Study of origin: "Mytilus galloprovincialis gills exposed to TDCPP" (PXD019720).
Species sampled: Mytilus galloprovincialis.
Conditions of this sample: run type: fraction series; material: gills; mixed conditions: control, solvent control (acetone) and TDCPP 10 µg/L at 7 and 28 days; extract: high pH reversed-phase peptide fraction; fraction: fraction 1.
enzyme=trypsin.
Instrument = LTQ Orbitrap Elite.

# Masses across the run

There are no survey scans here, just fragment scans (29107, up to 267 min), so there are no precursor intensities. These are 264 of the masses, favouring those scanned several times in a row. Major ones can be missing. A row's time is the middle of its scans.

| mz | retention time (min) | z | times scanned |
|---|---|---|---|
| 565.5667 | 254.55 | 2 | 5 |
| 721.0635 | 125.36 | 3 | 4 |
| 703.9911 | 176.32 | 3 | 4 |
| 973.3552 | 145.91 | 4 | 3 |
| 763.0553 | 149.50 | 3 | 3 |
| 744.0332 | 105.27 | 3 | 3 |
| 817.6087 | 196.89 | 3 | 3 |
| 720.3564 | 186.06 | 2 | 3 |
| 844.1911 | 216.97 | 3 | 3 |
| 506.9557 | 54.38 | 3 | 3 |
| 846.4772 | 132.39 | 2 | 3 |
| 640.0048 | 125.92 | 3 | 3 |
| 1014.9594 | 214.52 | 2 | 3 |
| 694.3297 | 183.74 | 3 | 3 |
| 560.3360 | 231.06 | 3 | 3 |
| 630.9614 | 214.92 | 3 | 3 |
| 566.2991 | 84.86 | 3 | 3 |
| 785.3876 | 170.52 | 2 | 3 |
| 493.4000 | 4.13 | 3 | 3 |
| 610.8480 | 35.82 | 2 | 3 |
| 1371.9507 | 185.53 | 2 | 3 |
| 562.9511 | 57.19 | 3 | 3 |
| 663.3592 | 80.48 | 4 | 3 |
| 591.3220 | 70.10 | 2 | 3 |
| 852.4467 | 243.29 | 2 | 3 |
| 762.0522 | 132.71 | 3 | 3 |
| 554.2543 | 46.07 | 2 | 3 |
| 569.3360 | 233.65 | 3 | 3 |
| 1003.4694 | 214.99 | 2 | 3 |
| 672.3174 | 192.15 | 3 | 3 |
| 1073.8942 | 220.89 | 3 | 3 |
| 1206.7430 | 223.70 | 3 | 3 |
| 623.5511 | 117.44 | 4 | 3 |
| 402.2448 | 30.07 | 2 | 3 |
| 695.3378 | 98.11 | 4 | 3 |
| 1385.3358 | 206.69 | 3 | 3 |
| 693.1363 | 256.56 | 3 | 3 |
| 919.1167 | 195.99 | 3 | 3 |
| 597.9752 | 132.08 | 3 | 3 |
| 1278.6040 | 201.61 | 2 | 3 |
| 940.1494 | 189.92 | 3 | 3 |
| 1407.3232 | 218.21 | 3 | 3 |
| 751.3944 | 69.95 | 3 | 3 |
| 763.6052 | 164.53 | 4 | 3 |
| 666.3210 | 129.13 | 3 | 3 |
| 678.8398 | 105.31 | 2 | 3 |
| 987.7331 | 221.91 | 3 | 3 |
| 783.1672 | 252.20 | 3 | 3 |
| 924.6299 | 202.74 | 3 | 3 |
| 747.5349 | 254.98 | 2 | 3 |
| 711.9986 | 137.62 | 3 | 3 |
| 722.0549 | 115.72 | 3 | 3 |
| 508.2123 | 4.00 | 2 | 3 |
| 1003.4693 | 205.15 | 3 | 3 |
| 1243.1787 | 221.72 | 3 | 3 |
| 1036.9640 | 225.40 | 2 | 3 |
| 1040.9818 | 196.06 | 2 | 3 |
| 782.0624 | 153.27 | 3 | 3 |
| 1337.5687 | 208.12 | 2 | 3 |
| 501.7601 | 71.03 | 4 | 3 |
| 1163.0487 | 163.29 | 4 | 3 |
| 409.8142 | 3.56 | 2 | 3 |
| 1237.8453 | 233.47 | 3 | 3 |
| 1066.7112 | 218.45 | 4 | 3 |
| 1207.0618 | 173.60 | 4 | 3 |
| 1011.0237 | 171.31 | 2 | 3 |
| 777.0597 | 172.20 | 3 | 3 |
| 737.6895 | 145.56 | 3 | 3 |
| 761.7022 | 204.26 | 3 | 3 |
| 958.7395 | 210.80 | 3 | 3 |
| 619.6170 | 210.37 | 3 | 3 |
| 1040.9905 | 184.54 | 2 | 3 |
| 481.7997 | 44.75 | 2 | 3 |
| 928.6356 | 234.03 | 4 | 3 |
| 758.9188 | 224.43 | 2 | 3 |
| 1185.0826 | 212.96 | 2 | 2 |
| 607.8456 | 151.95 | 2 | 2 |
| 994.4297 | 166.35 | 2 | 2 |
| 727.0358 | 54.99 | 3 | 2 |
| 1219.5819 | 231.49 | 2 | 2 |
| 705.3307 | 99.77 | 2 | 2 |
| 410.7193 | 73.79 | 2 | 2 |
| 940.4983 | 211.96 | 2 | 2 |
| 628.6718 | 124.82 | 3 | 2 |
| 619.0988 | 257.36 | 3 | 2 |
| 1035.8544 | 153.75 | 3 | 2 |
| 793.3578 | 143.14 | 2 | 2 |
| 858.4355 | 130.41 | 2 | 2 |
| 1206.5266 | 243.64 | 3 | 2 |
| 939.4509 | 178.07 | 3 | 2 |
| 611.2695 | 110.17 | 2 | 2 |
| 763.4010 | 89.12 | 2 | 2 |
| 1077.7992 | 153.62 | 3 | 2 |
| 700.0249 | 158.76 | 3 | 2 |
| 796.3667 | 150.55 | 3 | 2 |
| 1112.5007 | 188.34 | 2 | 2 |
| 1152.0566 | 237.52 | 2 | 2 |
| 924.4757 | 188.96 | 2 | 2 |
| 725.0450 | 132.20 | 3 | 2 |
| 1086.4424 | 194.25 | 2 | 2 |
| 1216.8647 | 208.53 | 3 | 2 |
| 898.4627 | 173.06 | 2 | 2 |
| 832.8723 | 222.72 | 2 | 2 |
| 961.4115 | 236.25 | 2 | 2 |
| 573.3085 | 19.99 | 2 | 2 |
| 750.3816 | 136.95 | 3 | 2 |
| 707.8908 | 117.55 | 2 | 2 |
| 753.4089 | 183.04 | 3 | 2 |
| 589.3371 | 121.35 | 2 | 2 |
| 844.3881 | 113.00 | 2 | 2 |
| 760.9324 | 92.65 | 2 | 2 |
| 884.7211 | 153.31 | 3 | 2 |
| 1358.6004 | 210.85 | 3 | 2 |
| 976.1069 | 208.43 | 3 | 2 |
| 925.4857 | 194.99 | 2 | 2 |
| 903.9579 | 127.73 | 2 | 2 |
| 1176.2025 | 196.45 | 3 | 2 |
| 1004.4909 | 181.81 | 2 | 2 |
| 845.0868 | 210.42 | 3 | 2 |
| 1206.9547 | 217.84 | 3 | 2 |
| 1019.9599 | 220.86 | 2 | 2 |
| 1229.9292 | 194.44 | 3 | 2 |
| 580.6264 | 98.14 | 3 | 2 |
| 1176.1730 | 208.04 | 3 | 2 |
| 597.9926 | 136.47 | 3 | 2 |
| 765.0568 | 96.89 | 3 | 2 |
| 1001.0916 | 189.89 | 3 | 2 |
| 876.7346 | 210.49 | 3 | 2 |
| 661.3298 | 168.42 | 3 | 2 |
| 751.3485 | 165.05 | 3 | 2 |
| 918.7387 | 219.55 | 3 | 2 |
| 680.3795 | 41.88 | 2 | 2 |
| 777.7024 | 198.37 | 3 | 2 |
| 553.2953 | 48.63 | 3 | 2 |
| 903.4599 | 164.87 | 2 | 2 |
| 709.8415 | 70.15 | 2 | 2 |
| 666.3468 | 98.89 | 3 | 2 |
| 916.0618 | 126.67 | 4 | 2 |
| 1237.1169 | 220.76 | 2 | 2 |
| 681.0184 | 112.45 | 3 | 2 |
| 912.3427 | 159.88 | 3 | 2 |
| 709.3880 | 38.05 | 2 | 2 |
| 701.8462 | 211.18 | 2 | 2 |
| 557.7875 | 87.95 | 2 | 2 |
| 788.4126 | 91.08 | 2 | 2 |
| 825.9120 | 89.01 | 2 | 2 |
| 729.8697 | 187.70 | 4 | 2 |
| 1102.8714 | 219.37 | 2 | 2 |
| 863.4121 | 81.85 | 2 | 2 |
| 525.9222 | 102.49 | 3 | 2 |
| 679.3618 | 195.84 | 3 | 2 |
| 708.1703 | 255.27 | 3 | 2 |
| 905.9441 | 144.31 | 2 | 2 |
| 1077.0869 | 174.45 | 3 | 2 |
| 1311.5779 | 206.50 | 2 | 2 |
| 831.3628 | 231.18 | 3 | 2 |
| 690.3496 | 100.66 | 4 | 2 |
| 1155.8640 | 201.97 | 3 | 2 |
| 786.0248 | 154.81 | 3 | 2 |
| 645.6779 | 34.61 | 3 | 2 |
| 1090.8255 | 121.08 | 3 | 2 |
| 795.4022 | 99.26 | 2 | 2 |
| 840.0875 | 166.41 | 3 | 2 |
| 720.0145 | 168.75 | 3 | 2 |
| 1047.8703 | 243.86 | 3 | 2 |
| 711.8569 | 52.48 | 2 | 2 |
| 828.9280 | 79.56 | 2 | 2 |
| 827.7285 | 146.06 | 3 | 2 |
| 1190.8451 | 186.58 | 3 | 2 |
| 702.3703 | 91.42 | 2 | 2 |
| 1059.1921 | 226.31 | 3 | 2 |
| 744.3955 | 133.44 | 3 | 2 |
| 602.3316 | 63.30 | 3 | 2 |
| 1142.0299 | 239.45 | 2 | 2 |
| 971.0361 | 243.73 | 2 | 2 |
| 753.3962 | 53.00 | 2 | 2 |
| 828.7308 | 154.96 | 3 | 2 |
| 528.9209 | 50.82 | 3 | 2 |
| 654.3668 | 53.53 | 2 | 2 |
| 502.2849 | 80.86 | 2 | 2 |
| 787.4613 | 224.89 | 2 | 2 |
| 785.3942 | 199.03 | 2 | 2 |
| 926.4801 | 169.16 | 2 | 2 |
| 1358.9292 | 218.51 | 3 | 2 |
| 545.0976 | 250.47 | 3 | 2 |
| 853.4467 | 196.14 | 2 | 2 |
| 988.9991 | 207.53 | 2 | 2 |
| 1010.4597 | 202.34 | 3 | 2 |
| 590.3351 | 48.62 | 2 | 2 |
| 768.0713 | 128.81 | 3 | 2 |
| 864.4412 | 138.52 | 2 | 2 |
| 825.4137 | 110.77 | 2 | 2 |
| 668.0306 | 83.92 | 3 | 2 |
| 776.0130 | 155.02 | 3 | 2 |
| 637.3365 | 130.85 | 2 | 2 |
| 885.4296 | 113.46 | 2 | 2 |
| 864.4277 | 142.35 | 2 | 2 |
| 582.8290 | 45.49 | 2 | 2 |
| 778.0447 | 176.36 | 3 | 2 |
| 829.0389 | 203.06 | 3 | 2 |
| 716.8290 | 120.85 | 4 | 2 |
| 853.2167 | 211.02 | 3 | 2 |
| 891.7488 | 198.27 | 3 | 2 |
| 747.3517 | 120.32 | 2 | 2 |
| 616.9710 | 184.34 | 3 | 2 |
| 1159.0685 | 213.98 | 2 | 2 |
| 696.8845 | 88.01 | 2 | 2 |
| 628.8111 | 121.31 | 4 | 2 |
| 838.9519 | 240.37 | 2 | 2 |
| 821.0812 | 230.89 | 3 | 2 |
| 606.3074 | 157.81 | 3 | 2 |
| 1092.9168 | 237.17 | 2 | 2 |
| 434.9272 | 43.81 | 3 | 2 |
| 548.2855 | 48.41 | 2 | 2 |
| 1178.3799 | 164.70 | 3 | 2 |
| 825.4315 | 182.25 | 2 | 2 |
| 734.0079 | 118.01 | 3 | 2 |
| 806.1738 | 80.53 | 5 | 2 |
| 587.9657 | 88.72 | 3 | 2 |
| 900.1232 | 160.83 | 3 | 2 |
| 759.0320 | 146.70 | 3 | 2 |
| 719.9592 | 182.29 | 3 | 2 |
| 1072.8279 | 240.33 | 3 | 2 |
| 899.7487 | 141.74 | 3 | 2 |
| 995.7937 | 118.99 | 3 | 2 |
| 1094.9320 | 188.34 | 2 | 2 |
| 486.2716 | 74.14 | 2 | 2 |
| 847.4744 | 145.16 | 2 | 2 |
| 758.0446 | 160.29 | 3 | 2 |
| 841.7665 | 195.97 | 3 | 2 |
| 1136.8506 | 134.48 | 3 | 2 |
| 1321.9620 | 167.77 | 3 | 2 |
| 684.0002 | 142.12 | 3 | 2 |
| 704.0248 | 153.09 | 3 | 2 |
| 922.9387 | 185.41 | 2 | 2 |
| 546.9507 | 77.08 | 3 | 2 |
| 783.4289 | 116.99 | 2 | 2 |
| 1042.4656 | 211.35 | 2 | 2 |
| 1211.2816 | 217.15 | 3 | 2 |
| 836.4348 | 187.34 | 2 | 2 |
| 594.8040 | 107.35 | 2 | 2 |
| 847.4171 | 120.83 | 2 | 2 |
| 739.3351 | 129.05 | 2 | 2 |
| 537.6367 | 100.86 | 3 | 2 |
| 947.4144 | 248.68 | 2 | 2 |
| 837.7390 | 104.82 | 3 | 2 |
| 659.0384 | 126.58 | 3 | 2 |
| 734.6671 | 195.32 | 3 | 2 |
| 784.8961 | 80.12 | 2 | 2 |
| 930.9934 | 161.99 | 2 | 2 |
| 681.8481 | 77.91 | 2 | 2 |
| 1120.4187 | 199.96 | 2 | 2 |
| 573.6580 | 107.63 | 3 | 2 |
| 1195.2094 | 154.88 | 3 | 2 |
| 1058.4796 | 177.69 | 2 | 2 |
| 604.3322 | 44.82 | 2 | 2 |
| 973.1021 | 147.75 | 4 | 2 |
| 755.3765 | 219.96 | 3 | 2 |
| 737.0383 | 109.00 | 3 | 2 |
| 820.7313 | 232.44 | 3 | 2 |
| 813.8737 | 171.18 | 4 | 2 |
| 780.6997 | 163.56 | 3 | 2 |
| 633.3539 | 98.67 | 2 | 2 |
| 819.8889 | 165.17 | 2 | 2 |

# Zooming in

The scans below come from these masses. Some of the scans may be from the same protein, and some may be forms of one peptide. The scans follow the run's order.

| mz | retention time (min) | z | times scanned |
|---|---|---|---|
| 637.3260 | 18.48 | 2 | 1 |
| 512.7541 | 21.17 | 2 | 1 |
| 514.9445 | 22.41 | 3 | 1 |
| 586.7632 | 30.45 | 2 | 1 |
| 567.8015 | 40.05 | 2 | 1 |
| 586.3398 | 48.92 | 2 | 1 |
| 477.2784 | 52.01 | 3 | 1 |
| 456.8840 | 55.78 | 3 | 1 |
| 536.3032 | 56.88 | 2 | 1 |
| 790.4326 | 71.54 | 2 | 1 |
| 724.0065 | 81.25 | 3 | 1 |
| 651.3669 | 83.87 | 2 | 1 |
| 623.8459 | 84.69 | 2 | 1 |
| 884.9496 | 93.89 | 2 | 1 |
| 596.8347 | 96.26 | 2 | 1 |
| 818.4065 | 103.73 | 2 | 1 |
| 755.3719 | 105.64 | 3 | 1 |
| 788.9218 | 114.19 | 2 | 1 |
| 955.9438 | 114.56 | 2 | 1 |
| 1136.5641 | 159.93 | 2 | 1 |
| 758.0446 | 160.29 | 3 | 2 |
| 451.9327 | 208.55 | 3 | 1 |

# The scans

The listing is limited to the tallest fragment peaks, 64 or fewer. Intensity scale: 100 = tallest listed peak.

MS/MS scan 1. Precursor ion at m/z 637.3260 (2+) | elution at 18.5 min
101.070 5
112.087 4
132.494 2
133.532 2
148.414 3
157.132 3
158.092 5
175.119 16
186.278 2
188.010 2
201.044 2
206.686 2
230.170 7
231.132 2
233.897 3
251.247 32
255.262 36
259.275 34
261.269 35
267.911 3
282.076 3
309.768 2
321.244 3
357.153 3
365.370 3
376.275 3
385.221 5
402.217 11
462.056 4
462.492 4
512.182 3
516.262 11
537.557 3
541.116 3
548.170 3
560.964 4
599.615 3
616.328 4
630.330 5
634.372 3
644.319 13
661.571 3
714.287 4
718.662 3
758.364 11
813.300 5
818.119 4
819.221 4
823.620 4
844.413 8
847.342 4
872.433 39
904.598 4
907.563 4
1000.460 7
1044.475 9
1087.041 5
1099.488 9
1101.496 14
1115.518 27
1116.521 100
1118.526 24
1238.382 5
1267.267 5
Proposed sequence: (tmt)-GDNQNNQVR
Match confidence: 0.98
Protein: Matrin-type domain-containing protein (MGAL_10B071725, A0A8B6D482)
Interpreted peaks: Imm-Q (101.07), Imm-R-NH3 (112.09), y1-NH3 (158.09), y1 (175.12), tag ion (230.17), int NQN (357.15), y3-NH3 (385.22), b2 (402.22), b3 (516.26), a4 (616.33), y5 (630.33), b4 (644.32), b5 (758.36), y7 (872.43), b7 (1000.46)

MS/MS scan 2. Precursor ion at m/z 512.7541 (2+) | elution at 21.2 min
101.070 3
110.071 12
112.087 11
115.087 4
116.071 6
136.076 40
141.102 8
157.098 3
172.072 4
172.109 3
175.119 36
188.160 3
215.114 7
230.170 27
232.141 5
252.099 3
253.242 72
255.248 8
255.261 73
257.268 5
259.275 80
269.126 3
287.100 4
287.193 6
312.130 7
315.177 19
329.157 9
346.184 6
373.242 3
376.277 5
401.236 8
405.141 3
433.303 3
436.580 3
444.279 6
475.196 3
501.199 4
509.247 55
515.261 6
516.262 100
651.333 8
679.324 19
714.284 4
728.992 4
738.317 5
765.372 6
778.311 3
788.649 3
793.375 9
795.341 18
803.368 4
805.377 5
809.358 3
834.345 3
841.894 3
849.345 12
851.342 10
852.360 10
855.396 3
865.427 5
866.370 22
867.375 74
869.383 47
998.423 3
Proposed sequence: (tmt)-GNDYNGR
Match confidence: 0.85
Other possibilities: something unlisted (prob. 0.15)
Protein: Apolipoprotein (AM593_05069, A0A3L5TUH3)
Interpreted peaks: Imm-R-NH3 (112.09), Imm-Y (136.08), y1 (175.12), y2-NH3 (215.11), tag ion (230.17), y2 (232.14), b1 (287.19), y3-NH3 (329.16), y3 (346.18), a2 (373.24), b2 (401.24), y4 (509.25), b3 (516.26), a4 (651.33), b4 (679.32), y6 (738.32), a5 (765.37), b5 (793.38)

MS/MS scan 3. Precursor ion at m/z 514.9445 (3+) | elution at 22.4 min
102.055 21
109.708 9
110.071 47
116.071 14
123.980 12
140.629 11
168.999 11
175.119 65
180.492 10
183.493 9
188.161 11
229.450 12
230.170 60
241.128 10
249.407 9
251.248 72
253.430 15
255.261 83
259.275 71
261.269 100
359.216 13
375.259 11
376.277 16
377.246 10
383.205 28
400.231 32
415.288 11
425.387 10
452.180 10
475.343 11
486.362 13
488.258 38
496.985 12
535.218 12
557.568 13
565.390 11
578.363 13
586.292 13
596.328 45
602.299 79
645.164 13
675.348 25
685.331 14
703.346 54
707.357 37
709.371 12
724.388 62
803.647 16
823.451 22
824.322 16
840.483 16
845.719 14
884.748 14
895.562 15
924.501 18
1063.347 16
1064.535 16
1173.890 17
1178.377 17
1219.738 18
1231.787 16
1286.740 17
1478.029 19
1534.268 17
Proposed sequence: (tmt)-EENTVQGRPQR
Match confidence: 0.90
Protein: WAPL domain-containing protein (MGAL_10B043489, A0A8B6F3G6)
Interpreted peaks: Imm-E (102.06), y1 (175.12), tag ion (230.17), b1 (359.22), y3-NH3 (383.21), y3 (400.23), b2 (488.26), y5-NH3 (596.33), b3 (602.30), a4 (675.35), b4-H2O (685.33), b4 (703.35), y6-NH3 (724.39), y7-NH3 (823.45), y7 (840.48), y8-NH3 (924.50)

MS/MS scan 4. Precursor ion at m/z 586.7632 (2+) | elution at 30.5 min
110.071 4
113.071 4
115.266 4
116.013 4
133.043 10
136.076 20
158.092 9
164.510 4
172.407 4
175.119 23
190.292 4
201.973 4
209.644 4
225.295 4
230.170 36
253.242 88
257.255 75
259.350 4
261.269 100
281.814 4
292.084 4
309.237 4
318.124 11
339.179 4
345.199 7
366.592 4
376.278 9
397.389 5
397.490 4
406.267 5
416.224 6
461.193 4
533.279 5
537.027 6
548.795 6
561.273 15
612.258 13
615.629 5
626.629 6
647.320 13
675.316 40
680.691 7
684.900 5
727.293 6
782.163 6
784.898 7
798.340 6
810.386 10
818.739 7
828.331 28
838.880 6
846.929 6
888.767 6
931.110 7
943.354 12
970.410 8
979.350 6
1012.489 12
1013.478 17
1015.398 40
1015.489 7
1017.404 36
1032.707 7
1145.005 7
Proposed sequence: (tmt)-DSENYC(cam)R
Match confidence: 0.85
Other possibilities: something unlisted (prob. 0.15)
Protein: Apolipoprotein (AM593_05069, A0A3L5TUH3)
Interpreted peaks: Imm-C(cam) (133.04), Imm-Y (136.08), y1-NH3 (158.09), y1 (175.12), tag ion (230.17), y2-NH3 (318.12), b1 (345.20), a3 (533.28), b3 (561.27), y4 (612.26), a4 (647.32), b4 (675.32), y6 (828.33)

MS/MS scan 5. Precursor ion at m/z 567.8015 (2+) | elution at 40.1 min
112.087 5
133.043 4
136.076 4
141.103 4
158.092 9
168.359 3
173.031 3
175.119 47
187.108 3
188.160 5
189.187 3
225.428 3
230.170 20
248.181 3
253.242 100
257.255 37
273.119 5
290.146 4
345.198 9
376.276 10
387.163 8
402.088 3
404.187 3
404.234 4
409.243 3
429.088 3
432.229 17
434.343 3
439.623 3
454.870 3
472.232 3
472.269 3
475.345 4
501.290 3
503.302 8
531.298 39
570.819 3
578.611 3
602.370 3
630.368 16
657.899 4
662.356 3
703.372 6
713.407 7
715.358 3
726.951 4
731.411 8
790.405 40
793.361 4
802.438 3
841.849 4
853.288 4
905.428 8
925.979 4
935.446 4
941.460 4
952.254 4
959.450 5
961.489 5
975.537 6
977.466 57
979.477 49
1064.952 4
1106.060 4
Proposed sequence: (tmt)-DSVVTNDR
Match confidence: 0.99
Protein: alpha-L-fucosidase (MGAL_10B031179, A0A8B6HEN9)
Interpreted peaks: Imm-R-NH3 (112.09), y1-NH3 (158.09), y1 (175.12), tag ion (230.17), y2-NH3 (273.12), y2 (290.15), b1 (345.20), y3-NH3 (387.16), y3 (404.19), a2 (404.23), b2 (432.23), a3 (503.30), b3 (531.30), a4 (602.37), b4 (630.37), y6 (703.37), b5-H2O (713.41), b5 (731.41), y7 (790.41)

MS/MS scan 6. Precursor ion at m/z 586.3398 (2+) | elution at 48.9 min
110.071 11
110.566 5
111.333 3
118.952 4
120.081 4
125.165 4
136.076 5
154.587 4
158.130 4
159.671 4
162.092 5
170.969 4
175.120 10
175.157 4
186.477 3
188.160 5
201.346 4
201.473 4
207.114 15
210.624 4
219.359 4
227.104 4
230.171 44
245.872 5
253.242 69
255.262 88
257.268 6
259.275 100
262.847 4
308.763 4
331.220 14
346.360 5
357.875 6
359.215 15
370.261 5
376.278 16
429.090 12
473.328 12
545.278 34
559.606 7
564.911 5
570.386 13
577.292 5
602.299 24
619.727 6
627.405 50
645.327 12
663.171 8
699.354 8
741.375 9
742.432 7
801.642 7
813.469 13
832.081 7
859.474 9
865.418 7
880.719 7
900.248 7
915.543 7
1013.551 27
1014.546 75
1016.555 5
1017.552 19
Proposed sequence: (tmt)-EADGPPK(tmt)
Match confidence: 0.99
Protein: WAPL domain-containing protein (MGAL_10B043489, A0A8B6F3G6)
Interpreted peaks: tag ion (230.17), a1 (331.22), b1 (359.22), y1 (376.28), y2 (473.33), b3 (545.28), y3 (570.39), b4 (602.30), y4 (627.41), b5 (699.35), y5 (742.43), y6 (813.47)

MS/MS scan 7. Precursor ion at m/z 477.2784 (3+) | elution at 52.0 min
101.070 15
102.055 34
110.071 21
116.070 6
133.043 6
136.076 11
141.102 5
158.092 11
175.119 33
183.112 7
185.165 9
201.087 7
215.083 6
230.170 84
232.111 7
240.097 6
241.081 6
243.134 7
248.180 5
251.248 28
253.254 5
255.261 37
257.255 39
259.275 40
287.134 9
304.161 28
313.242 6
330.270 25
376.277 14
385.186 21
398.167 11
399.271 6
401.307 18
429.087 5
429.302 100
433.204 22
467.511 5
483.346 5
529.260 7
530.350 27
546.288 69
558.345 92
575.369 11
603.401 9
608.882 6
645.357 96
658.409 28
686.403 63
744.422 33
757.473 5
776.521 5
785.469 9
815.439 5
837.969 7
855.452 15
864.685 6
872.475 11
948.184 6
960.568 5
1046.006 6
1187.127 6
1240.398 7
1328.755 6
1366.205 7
Proposed sequence: K(tmt)AEQVVLEER
Match confidence: 0.98
Protein: Hemicentin (MGAL_10B039176, A0A8B6HCL2)
Interpreted peaks: Imm-Q (101.07), Imm-E (102.06), y1-NH3 (158.09), y1 (175.12), int AE (201.09), tag ion (230.17), int LE (243.13), y2-NH3 (287.13), y2 (304.16), a1 (330.27), a2 (401.31), b2 (429.30), y3 (433.20), y4-NH3 (529.26), a3 (530.35), y4 (546.29), b3 (558.35), y5 (645.36), a4 (658.41), b4 (686.40), y6 (744.42), a5 (757.47), b5 (785.47), y7-NH3 (855.45), y7 (872.48)

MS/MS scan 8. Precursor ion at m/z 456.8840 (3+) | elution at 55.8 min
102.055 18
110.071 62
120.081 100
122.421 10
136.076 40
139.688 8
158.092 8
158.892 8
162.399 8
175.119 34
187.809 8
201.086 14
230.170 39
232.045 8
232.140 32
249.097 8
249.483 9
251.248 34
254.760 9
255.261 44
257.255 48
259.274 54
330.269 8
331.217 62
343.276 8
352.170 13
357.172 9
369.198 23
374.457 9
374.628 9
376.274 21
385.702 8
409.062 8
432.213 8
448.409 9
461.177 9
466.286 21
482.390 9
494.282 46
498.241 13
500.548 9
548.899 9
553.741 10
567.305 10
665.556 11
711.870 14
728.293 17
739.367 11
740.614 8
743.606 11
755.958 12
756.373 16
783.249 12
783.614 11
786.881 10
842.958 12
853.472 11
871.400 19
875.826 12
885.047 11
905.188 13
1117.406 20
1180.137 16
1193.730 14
Proposed sequence: (tmt)-TYFDDEHGR
Match confidence: 0.99
Protein: Dystonin (MGAL_10B065686, A0A8B6GZS7)
Interpreted peaks: Imm-E (102.06), Imm-H (110.07), Imm-F (120.08), Imm-Y (136.08), y1-NH3 (158.09), y1 (175.12), tag ion (230.17), y2 (232.14), b1 (331.22), y3-NH3 (352.17), y3 (369.20), a2 (466.29), b2 (494.28), y4 (498.24), y6 (728.29), b4 (756.37), b5 (871.40)

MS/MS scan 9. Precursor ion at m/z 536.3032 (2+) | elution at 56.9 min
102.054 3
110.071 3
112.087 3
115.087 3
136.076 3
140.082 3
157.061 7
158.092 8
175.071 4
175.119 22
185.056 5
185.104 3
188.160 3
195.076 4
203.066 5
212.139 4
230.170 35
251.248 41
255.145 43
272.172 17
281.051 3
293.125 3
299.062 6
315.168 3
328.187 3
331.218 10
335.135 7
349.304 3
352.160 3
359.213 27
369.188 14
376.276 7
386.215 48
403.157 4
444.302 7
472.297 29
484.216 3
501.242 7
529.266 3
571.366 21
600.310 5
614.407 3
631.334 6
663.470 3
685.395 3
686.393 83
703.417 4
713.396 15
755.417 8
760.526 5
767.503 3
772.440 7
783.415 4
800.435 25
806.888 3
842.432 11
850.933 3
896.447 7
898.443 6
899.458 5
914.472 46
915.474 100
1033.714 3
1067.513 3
Proposed sequence: (tmt)-ELVDNPR
Match confidence: 0.99
Protein: a variant or close relative of Uncharacterized protein (MGAL_10B042154, A0A8B6FP06)
Interpreted peaks: Imm-E (102.05), Imm-R-NH3 (112.09), y1-NH3 (158.09), y1 (175.12), tag ion (230.17), y2-NH3 (255.15), y2 (272.17), int LVD (328.19), a1 (331.22), b1 (359.21), y3-NH3 (369.19), y3 (386.22), a2 (444.30), b2 (472.30), y4-NH3 (484.22), y4 (501.24), b3 (571.37), y5 (600.31), b4 (686.39), y6 (713.40), a5 (772.44), b5-NH3 (783.42), b5 (800.44)

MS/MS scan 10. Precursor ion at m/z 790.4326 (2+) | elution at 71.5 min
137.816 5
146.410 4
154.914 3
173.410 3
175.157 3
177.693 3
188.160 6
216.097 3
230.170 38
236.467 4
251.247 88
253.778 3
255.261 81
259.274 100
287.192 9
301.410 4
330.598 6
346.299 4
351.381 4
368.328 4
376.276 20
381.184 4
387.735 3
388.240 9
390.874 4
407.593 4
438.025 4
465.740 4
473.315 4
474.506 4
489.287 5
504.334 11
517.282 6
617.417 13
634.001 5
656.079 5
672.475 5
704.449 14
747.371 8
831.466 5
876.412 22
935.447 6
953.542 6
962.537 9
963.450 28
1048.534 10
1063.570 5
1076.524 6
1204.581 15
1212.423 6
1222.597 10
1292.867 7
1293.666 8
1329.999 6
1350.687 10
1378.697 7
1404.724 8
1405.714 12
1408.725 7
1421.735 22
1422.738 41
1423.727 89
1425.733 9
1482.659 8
Proposed sequence: (tmt)-GTETEESLQK(tmt)
Match confidence: 0.99
Protein: Guanylate kinase (MGAL_10B000335, A0A8B6E4G6)
Interpreted peaks: tag ion (230.17), b1 (287.19), y1 (376.28), b2 (388.24), a3 (489.29), y2 (504.33), b3 (517.28), y3 (617.42), y4 (704.45), b5 (747.37), b6 (876.41), a7 (935.45), y6 (962.54), b7 (963.45), a8 (1048.53), y7 (1063.57), b8 (1076.52), b9 (1204.58), y9 (1293.67)

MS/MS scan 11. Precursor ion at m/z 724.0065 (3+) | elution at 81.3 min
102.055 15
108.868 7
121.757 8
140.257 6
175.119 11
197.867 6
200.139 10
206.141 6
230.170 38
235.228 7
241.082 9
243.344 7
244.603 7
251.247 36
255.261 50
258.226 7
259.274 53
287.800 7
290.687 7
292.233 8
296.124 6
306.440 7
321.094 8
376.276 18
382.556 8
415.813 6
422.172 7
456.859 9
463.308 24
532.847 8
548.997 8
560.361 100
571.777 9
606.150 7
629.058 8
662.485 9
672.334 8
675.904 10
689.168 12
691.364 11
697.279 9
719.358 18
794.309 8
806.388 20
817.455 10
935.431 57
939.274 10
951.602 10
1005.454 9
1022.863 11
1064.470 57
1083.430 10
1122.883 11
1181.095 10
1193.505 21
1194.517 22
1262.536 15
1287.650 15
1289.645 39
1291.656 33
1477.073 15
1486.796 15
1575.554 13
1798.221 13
Proposed sequence: (tmt)-LC(cam)SESEEEC(cam)EQPSK(tmt)
Match confidence: 0.99
Protein: GDP-fucose protein O-fucosyltransferase 2 (MGAL_10B073902, A0A8B6CG18)
Interpreted peaks: Imm-E (102.06), tag ion (230.17), y1 (376.28), y2 (463.31), y3 (560.36), a4 (691.36), b4 (719.36), b5 (806.39), y5 (817.46), b6 (935.43), b7 (1064.47), b8 (1193.51), b8 isotope (1194.52)

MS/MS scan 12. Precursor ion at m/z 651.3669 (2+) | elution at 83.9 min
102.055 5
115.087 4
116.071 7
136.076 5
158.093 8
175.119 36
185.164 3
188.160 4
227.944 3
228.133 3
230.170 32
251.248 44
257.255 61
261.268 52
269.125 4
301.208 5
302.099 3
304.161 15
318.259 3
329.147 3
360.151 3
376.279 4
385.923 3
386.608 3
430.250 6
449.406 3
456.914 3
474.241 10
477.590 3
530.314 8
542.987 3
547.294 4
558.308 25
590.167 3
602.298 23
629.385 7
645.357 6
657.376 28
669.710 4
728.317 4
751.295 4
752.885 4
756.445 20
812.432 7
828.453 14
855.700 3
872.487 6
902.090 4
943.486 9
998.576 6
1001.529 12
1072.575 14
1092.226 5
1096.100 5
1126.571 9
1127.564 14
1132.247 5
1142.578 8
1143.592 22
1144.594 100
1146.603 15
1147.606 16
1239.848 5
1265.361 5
Against scan 7, the neutral mass is about 128.09 Da lighter. The peaks in common include scan 7's y1, y2, y5 and y7. Shifted by that mass: scan 7's b2 to 301.21 (b1 here), b3 to 430.25 (b2 here), b4 to 558.31 (b3 here), b5 to 657.38 (b4 here).
Proposed sequence: (tmt)-AEQVVLEER
Match confidence: 0.99
Protein: Hemicentin (MGAL_10B039176, A0A8B6HCL2)
Interpreted peaks: Imm-E (102.06), y1-NH3 (158.09), y1 (175.12), tag ion (230.17), b1 (301.21), y2 (304.16), b2 (430.25), a3 (530.31), b3 (558.31), a4 (629.39), y5 (645.36), b4 (657.38), b5 (756.45), y7 (872.49), b7 (998.58), y8 (1001.53)

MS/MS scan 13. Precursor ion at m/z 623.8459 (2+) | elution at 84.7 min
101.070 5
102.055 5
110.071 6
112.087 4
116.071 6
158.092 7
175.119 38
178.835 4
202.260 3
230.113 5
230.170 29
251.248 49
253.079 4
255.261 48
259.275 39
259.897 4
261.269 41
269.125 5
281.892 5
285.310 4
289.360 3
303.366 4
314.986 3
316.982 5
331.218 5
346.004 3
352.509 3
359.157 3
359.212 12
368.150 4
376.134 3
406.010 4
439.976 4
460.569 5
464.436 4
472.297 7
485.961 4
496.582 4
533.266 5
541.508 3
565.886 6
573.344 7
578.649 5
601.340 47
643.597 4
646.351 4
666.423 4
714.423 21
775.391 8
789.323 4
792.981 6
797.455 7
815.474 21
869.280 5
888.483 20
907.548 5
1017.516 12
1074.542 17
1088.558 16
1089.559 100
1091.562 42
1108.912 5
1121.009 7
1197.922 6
Proposed sequence: (tmt)-ELELTQER
Match confidence: 0.98
Protein: Cilia- and flagella-associated protein 99 (MGAL_10B049792, A0A8B6FQK5)
Interpreted peaks: Imm-Q (101.07), Imm-E (102.06), Imm-R-NH3 (112.09), y1-NH3 (158.09), y1 (175.12), tag ion (230.17), a1 (331.22), int TQE (359.16), b1 (359.21), b2 (472.30), y4 (533.27), a3 (573.34), b3 (601.34), y5 (646.35), b4 (714.42), y6 (775.39), b5-H2O (797.46), b5 (815.47), y7 (888.48)

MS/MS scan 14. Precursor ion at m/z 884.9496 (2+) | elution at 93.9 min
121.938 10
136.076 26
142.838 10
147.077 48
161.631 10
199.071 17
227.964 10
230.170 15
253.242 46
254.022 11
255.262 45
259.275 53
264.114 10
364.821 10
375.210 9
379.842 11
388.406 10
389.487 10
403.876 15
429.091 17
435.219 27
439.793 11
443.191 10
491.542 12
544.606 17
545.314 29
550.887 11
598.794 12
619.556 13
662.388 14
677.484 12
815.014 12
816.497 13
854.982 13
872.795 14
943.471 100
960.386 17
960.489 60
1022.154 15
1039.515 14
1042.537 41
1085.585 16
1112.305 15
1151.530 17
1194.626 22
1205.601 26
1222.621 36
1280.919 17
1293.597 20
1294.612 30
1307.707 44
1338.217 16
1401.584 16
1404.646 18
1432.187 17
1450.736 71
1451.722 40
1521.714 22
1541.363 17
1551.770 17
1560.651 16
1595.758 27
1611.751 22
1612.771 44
Proposed sequence: (tmt)-TVDRSGDVYIDTAQ
Match confidence: 0.90
Protein: Hemicentin (MGAL_10B039176, A0A8B6HCL2)
Interpreted peaks: Imm-Y (136.08), y1 (147.08), tag ion (230.17), b3 (545.31), b7-NH3 (943.47), b7 (960.49), b8-NH3 (1042.54), a9 (1194.63), b9-NH3 (1205.60), b9 (1222.62), b11 (1450.74), b12 (1551.77)

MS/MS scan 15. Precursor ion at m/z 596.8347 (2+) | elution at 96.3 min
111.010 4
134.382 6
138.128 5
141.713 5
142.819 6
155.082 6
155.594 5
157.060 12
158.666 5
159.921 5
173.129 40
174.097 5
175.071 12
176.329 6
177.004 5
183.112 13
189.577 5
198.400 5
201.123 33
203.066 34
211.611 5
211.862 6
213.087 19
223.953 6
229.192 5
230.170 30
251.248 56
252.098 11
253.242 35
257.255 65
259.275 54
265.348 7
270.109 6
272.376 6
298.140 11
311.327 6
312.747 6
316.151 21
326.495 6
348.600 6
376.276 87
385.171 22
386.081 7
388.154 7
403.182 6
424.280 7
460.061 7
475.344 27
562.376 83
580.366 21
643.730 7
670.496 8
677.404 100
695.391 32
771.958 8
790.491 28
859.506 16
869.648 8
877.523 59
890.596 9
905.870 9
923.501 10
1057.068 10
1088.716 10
Proposed sequence: SDISLDSVK(tmt)
Match confidence: 0.99
Protein: Metalloendopeptidase (MGAL_10B067281, A0A8B6BG18)
Interpreted peaks: int IS-CO (173.13), a2 (175.07), int IS-H2O (183.11), int IS (201.12), b2 (203.07), tag ion (230.17), b3-H2O (298.14), b3 (316.15), y1 (376.28), b4-H2O (385.17), b4 (403.18), y2 (475.34), y3 (562.38), y4 (677.40), y5 (790.49), y6-H2O (859.51), y6 (877.52)

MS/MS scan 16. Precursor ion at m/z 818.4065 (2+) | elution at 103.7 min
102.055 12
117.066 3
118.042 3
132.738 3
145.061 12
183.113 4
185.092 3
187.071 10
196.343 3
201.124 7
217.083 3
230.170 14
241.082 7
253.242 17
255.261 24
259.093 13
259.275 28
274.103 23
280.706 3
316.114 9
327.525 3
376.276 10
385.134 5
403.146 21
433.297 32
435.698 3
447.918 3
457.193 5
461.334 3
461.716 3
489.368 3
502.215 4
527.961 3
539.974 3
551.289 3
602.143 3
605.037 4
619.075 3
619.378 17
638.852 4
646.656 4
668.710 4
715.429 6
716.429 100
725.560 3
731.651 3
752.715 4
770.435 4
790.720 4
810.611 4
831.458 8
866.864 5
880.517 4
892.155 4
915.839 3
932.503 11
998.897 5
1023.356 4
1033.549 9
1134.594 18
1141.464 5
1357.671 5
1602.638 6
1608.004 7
Proposed sequence: SGEEVTTTDPWGK(tmt)
Match confidence: 0.99
Protein: Uncharacterized protein (MGAL_10B067292, A0A8B6BK61)
Interpreted peaks: Imm-E (102.06), a2 (117.07), b2 (145.06), int VT-H2O (183.11), int GE (187.07), int VT (201.12), int TD (217.08), tag ion (230.17), int EE-H2O (241.08), int EE (259.09), b3 (274.10), int GEE (316.11), y1 (376.28), b4-H2O (385.13), b4 (403.15), y2 (433.30), b5 (502.22), y3 (619.38), y4 (716.43), y5 (831.46), y6 (932.50), y7 (1033.55), y8 (1134.59)

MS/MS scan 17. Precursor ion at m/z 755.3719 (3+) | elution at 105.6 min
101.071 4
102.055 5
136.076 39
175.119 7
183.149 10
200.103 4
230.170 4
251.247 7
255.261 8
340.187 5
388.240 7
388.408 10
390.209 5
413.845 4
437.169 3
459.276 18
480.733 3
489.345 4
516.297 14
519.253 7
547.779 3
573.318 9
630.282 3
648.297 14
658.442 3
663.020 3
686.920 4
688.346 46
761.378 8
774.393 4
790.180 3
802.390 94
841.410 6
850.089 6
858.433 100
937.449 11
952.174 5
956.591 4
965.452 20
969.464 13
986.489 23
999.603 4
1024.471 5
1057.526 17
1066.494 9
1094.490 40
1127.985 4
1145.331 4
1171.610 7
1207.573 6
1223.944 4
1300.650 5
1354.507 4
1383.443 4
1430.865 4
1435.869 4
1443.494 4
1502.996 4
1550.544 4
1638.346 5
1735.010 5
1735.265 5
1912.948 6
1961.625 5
Proposed sequence: (tmt)-SAAGGDNYELAQPIEEQSR
Match confidence: 0.99
Protein: protein-tyrosine-phosphatase (MGAL_10B063198, A0A8B6H169)
Interpreted peaks: Imm-Q (101.07), Imm-E (102.06), Imm-Y (136.08), y1 (175.12), int AQ (200.10), tag ion (230.17), int PIE (340.19), b2 (388.24), y3 (390.21), b3 (459.28), b4 (516.30), y4 (519.25), b5 (573.32), y5-H2O (630.28), y5 (648.30), b6 (688.35), y6 (761.38), a7 (774.39), b7 (802.39), y7-NH3 (841.41), y7 (858.43), b8 (965.45), y8-NH3 (969.46), y8 (986.49), y9 (1057.53), a9 (1066.49), b9 (1094.49), b10 (1207.57)

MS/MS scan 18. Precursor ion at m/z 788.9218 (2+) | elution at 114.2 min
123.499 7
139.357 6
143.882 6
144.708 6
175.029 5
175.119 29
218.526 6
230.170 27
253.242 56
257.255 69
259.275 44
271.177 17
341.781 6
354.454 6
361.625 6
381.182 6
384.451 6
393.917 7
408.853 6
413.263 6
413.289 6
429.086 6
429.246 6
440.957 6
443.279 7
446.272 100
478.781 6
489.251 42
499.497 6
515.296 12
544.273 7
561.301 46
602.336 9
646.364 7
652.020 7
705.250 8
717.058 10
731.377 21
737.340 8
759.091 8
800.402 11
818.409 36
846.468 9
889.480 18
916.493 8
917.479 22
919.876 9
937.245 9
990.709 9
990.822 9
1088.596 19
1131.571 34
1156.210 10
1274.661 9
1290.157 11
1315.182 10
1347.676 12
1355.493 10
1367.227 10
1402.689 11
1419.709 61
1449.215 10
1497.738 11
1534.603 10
Proposed sequence: (tmt)-SGDLESVVN(deam)GTIR
Match confidence: 0.99
Protein: Multifunctional fusion protein (MGAL_10B087432, A0A8B6HF71)
Interpreted peaks: y1 (175.12), tag ion (230.17), y2-NH3 (271.18), y4-NH3 (429.25), y4 (446.27), b3 (489.25), y5-NH3 (544.27), y5 (561.30), b4 (602.34), b5 (731.38), b6-H2O (800.40), b6 (818.41), y8 (846.47), a7 (889.48), b7 (917.48), y10 (1088.60), b9 (1131.57)

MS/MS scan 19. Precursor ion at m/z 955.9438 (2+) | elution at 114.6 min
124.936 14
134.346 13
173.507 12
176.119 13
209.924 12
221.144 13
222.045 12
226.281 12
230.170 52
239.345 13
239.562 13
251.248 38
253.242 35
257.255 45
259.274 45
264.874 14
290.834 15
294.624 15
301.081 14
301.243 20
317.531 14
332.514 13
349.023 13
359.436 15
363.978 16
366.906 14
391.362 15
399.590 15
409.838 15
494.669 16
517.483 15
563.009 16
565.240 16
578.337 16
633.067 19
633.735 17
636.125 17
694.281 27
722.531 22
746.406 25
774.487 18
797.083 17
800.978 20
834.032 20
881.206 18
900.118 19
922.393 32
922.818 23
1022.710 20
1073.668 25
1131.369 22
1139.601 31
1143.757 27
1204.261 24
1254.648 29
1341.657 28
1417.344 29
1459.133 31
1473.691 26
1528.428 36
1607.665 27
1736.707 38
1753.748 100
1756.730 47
Proposed sequence: (tmt)-VGSLC(cam)QDIDEC(cam)TER
Match confidence: 0.60
Other possibilities: something unlisted (prob. 0.40)
Protein: Uncharacterized protein (MGAL_10B012551, A0A8B6H523), if the peptide is right
Interpreted peaks: tag ion (230.17), a1 (301.24), y4 (565.24), y5 (694.28), b5 (746.41), y7 (922.39)

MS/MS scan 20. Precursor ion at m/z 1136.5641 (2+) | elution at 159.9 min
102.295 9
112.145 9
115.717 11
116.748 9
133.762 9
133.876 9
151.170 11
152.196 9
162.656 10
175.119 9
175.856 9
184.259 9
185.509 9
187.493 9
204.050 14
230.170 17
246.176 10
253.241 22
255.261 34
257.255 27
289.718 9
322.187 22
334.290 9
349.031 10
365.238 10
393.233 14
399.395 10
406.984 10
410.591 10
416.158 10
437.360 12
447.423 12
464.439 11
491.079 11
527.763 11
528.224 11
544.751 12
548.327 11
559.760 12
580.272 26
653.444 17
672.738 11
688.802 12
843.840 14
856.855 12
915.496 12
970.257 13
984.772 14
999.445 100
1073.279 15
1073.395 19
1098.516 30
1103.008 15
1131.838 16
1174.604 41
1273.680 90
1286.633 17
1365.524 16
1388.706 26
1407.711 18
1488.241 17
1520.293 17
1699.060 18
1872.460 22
Proposed sequence: (tmt)-YSSSTEDVPIVIGDEEFR
Match confidence: 0.90
Protein: Multifunctional fusion protein (MGAL_10B087432, A0A8B6HF71)
Interpreted peaks: y1 (175.12), tag ion (230.17), y2 (322.19), a1 (365.24), b1 (393.23), y4 (580.27), b7 (999.45), b8 (1098.52), y10 (1174.60), y11 (1273.68), y12 (1388.71), b11 (1407.71)

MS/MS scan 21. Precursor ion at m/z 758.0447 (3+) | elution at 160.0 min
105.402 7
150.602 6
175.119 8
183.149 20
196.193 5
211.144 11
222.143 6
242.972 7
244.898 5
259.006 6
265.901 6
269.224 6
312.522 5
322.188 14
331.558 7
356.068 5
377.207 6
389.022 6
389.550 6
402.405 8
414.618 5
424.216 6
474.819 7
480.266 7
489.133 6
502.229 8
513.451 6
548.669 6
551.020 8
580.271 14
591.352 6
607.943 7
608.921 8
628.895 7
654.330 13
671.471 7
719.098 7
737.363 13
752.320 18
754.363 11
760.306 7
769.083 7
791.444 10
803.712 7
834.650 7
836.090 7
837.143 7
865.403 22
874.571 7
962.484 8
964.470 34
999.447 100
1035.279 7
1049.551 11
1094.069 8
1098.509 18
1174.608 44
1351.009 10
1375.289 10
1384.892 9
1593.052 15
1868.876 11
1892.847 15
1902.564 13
The same neutral mass as scan 20, in a different charge state and at about the same time. The peaks in common include that scan's b7, b8, y1, y2, y4 and y10.
Proposed sequence: (tmt)-YSSSTEDVPIVIGDEEFR
Match confidence: 0.99
Protein: Multifunctional fusion protein (MGAL_10B087432, A0A8B6HF71)
Interpreted peaks: y1 (175.12), int PI-CO (183.15), int PI (211.14), y2 (322.19), b2 (480.27), y4 (580.27), b4 (654.33), b5-H2O (737.36), y6 (752.32), y7 (865.40), y8 (964.47), b7 (999.45), b8 (1098.51), y10 (1174.61)

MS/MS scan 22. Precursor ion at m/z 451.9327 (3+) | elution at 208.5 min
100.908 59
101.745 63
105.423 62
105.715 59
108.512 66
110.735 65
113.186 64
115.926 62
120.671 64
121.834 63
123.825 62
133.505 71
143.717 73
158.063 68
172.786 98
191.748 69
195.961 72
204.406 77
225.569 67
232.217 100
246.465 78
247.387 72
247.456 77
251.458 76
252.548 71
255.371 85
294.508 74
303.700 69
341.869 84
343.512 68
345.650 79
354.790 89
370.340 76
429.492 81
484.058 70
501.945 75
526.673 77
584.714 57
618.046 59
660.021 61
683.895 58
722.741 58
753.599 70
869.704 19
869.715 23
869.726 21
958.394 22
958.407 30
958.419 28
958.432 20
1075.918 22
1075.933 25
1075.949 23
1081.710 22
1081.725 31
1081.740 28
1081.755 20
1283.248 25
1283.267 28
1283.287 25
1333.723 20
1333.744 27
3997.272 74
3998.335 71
Proposed sequence: unknown

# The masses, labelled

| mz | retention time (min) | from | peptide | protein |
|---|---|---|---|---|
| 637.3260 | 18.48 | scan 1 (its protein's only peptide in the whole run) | (tmt)-GDNQNNQVR | Matrin-type domain-containing protein (A0A8B6D482) (rests on one peptide) |
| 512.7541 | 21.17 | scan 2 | (tmt)-GNDYNGR | Apolipoprotein (A0A3L5TUH3) |
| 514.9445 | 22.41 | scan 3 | (tmt)-EENTVQGRPQR | WAPL domain-containing protein (A0A8B6F3G6) |
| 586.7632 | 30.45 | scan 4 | (tmt)-DSENYC(cam)R | Apolipoprotein (A0A3L5TUH3) |
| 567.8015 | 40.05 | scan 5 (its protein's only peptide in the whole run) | (tmt)-DSVVTNDR | alpha-L-fucosidase (A0A8B6HEN9) (rests on one peptide) |
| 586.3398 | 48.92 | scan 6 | (tmt)-EADGPPK(tmt) | WAPL domain-containing protein (A0A8B6F3G6) |
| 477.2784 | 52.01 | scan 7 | K(tmt)AEQVVLEER | Hemicentin (A0A8B6HCL2) |
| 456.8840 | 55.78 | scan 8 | (tmt)-TYFDDEHGR | Dystonin (A0A8B6GZS7) |
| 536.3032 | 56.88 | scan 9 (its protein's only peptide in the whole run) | (tmt)-ELVDNPR | a variant or close relative of Uncharacterized protein (A0A8B6FP06) (rests on one peptide) |
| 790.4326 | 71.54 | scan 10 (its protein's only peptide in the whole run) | (tmt)-GTETEESLQK(tmt) | Guanylate kinase (A0A8B6E4G6) (rests on one peptide) |
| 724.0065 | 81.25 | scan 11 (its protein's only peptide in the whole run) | (tmt)-LC(cam)SESEEEC(cam)EQPSK(tmt) | GDP-fucose protein O-fucosyltransferase 2 (A0A8B6CG18) (rests on one peptide) |
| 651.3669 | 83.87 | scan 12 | (tmt)-AEQVVLEER | Hemicentin (A0A8B6HCL2) |
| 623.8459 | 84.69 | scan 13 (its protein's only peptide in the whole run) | (tmt)-ELELTQER | Cilia- and flagella-associated protein 99 (A0A8B6FQK5) (rests on one peptide) |
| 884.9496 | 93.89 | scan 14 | (tmt)-TVDRSGDVYIDTAQ | Hemicentin (A0A8B6HCL2) |
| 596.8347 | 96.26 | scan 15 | SDISLDSVK(tmt) | Metalloendopeptidase (A0A8B6BG18) |
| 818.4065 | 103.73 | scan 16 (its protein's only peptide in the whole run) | SGEEVTTTDPWGK(tmt) | Uncharacterized protein (A0A8B6BK61) (rests on one peptide) |
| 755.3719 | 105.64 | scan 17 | (tmt)-SAAGGDNYELAQPIEEQSR | protein-tyrosine-phosphatase (A0A8B6H169) |
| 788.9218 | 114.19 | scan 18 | (tmt)-SGDLESVVN(deam)GTIR | Multifunctional fusion protein (A0A8B6HF71) |
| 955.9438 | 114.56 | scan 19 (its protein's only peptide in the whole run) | (tmt)-VGSLC(cam)QDIDEC(cam)TER (uncertain) | Uncharacterized protein (A0A8B6H523), if the peptide is right (rests on one peptide) |
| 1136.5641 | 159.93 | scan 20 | (tmt)-YSSSTEDVPIVIGDEEFR | Multifunctional fusion protein (A0A8B6HF71) |
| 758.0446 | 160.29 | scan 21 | (tmt)-YSSSTEDVPIVIGDEEFR | Multifunctional fusion protein (A0A8B6HF71) |
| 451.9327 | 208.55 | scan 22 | unassigned | - |

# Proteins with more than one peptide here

- Scans 2 and 4: 2 peptides of Apolipoprotein (AM593_05069, A0A3L5TUH3). These scans cover residues 420-426 and 607-613 of its 727 residues.
- Scans 3 and 6: 2 peptides of WAPL domain-containing protein (MGAL_10B043489, A0A8B6F3G6). These scans cover residues 593-603 and 989-995 of its 1610 residues.
- Scans 7, 12 and 14: 3 peptides of Hemicentin (MGAL_10B039176, A0A8B6HCL2). These scans cover residues 4237-4246 and 4266-4279 of its 4279 residues.
- Scans 18, 20 and 21: 2 peptides of Multifunctional fusion protein (MGAL_10B087432, A0A8B6HF71). These scans cover residues 63-80 and 334-346 of its 557 residues.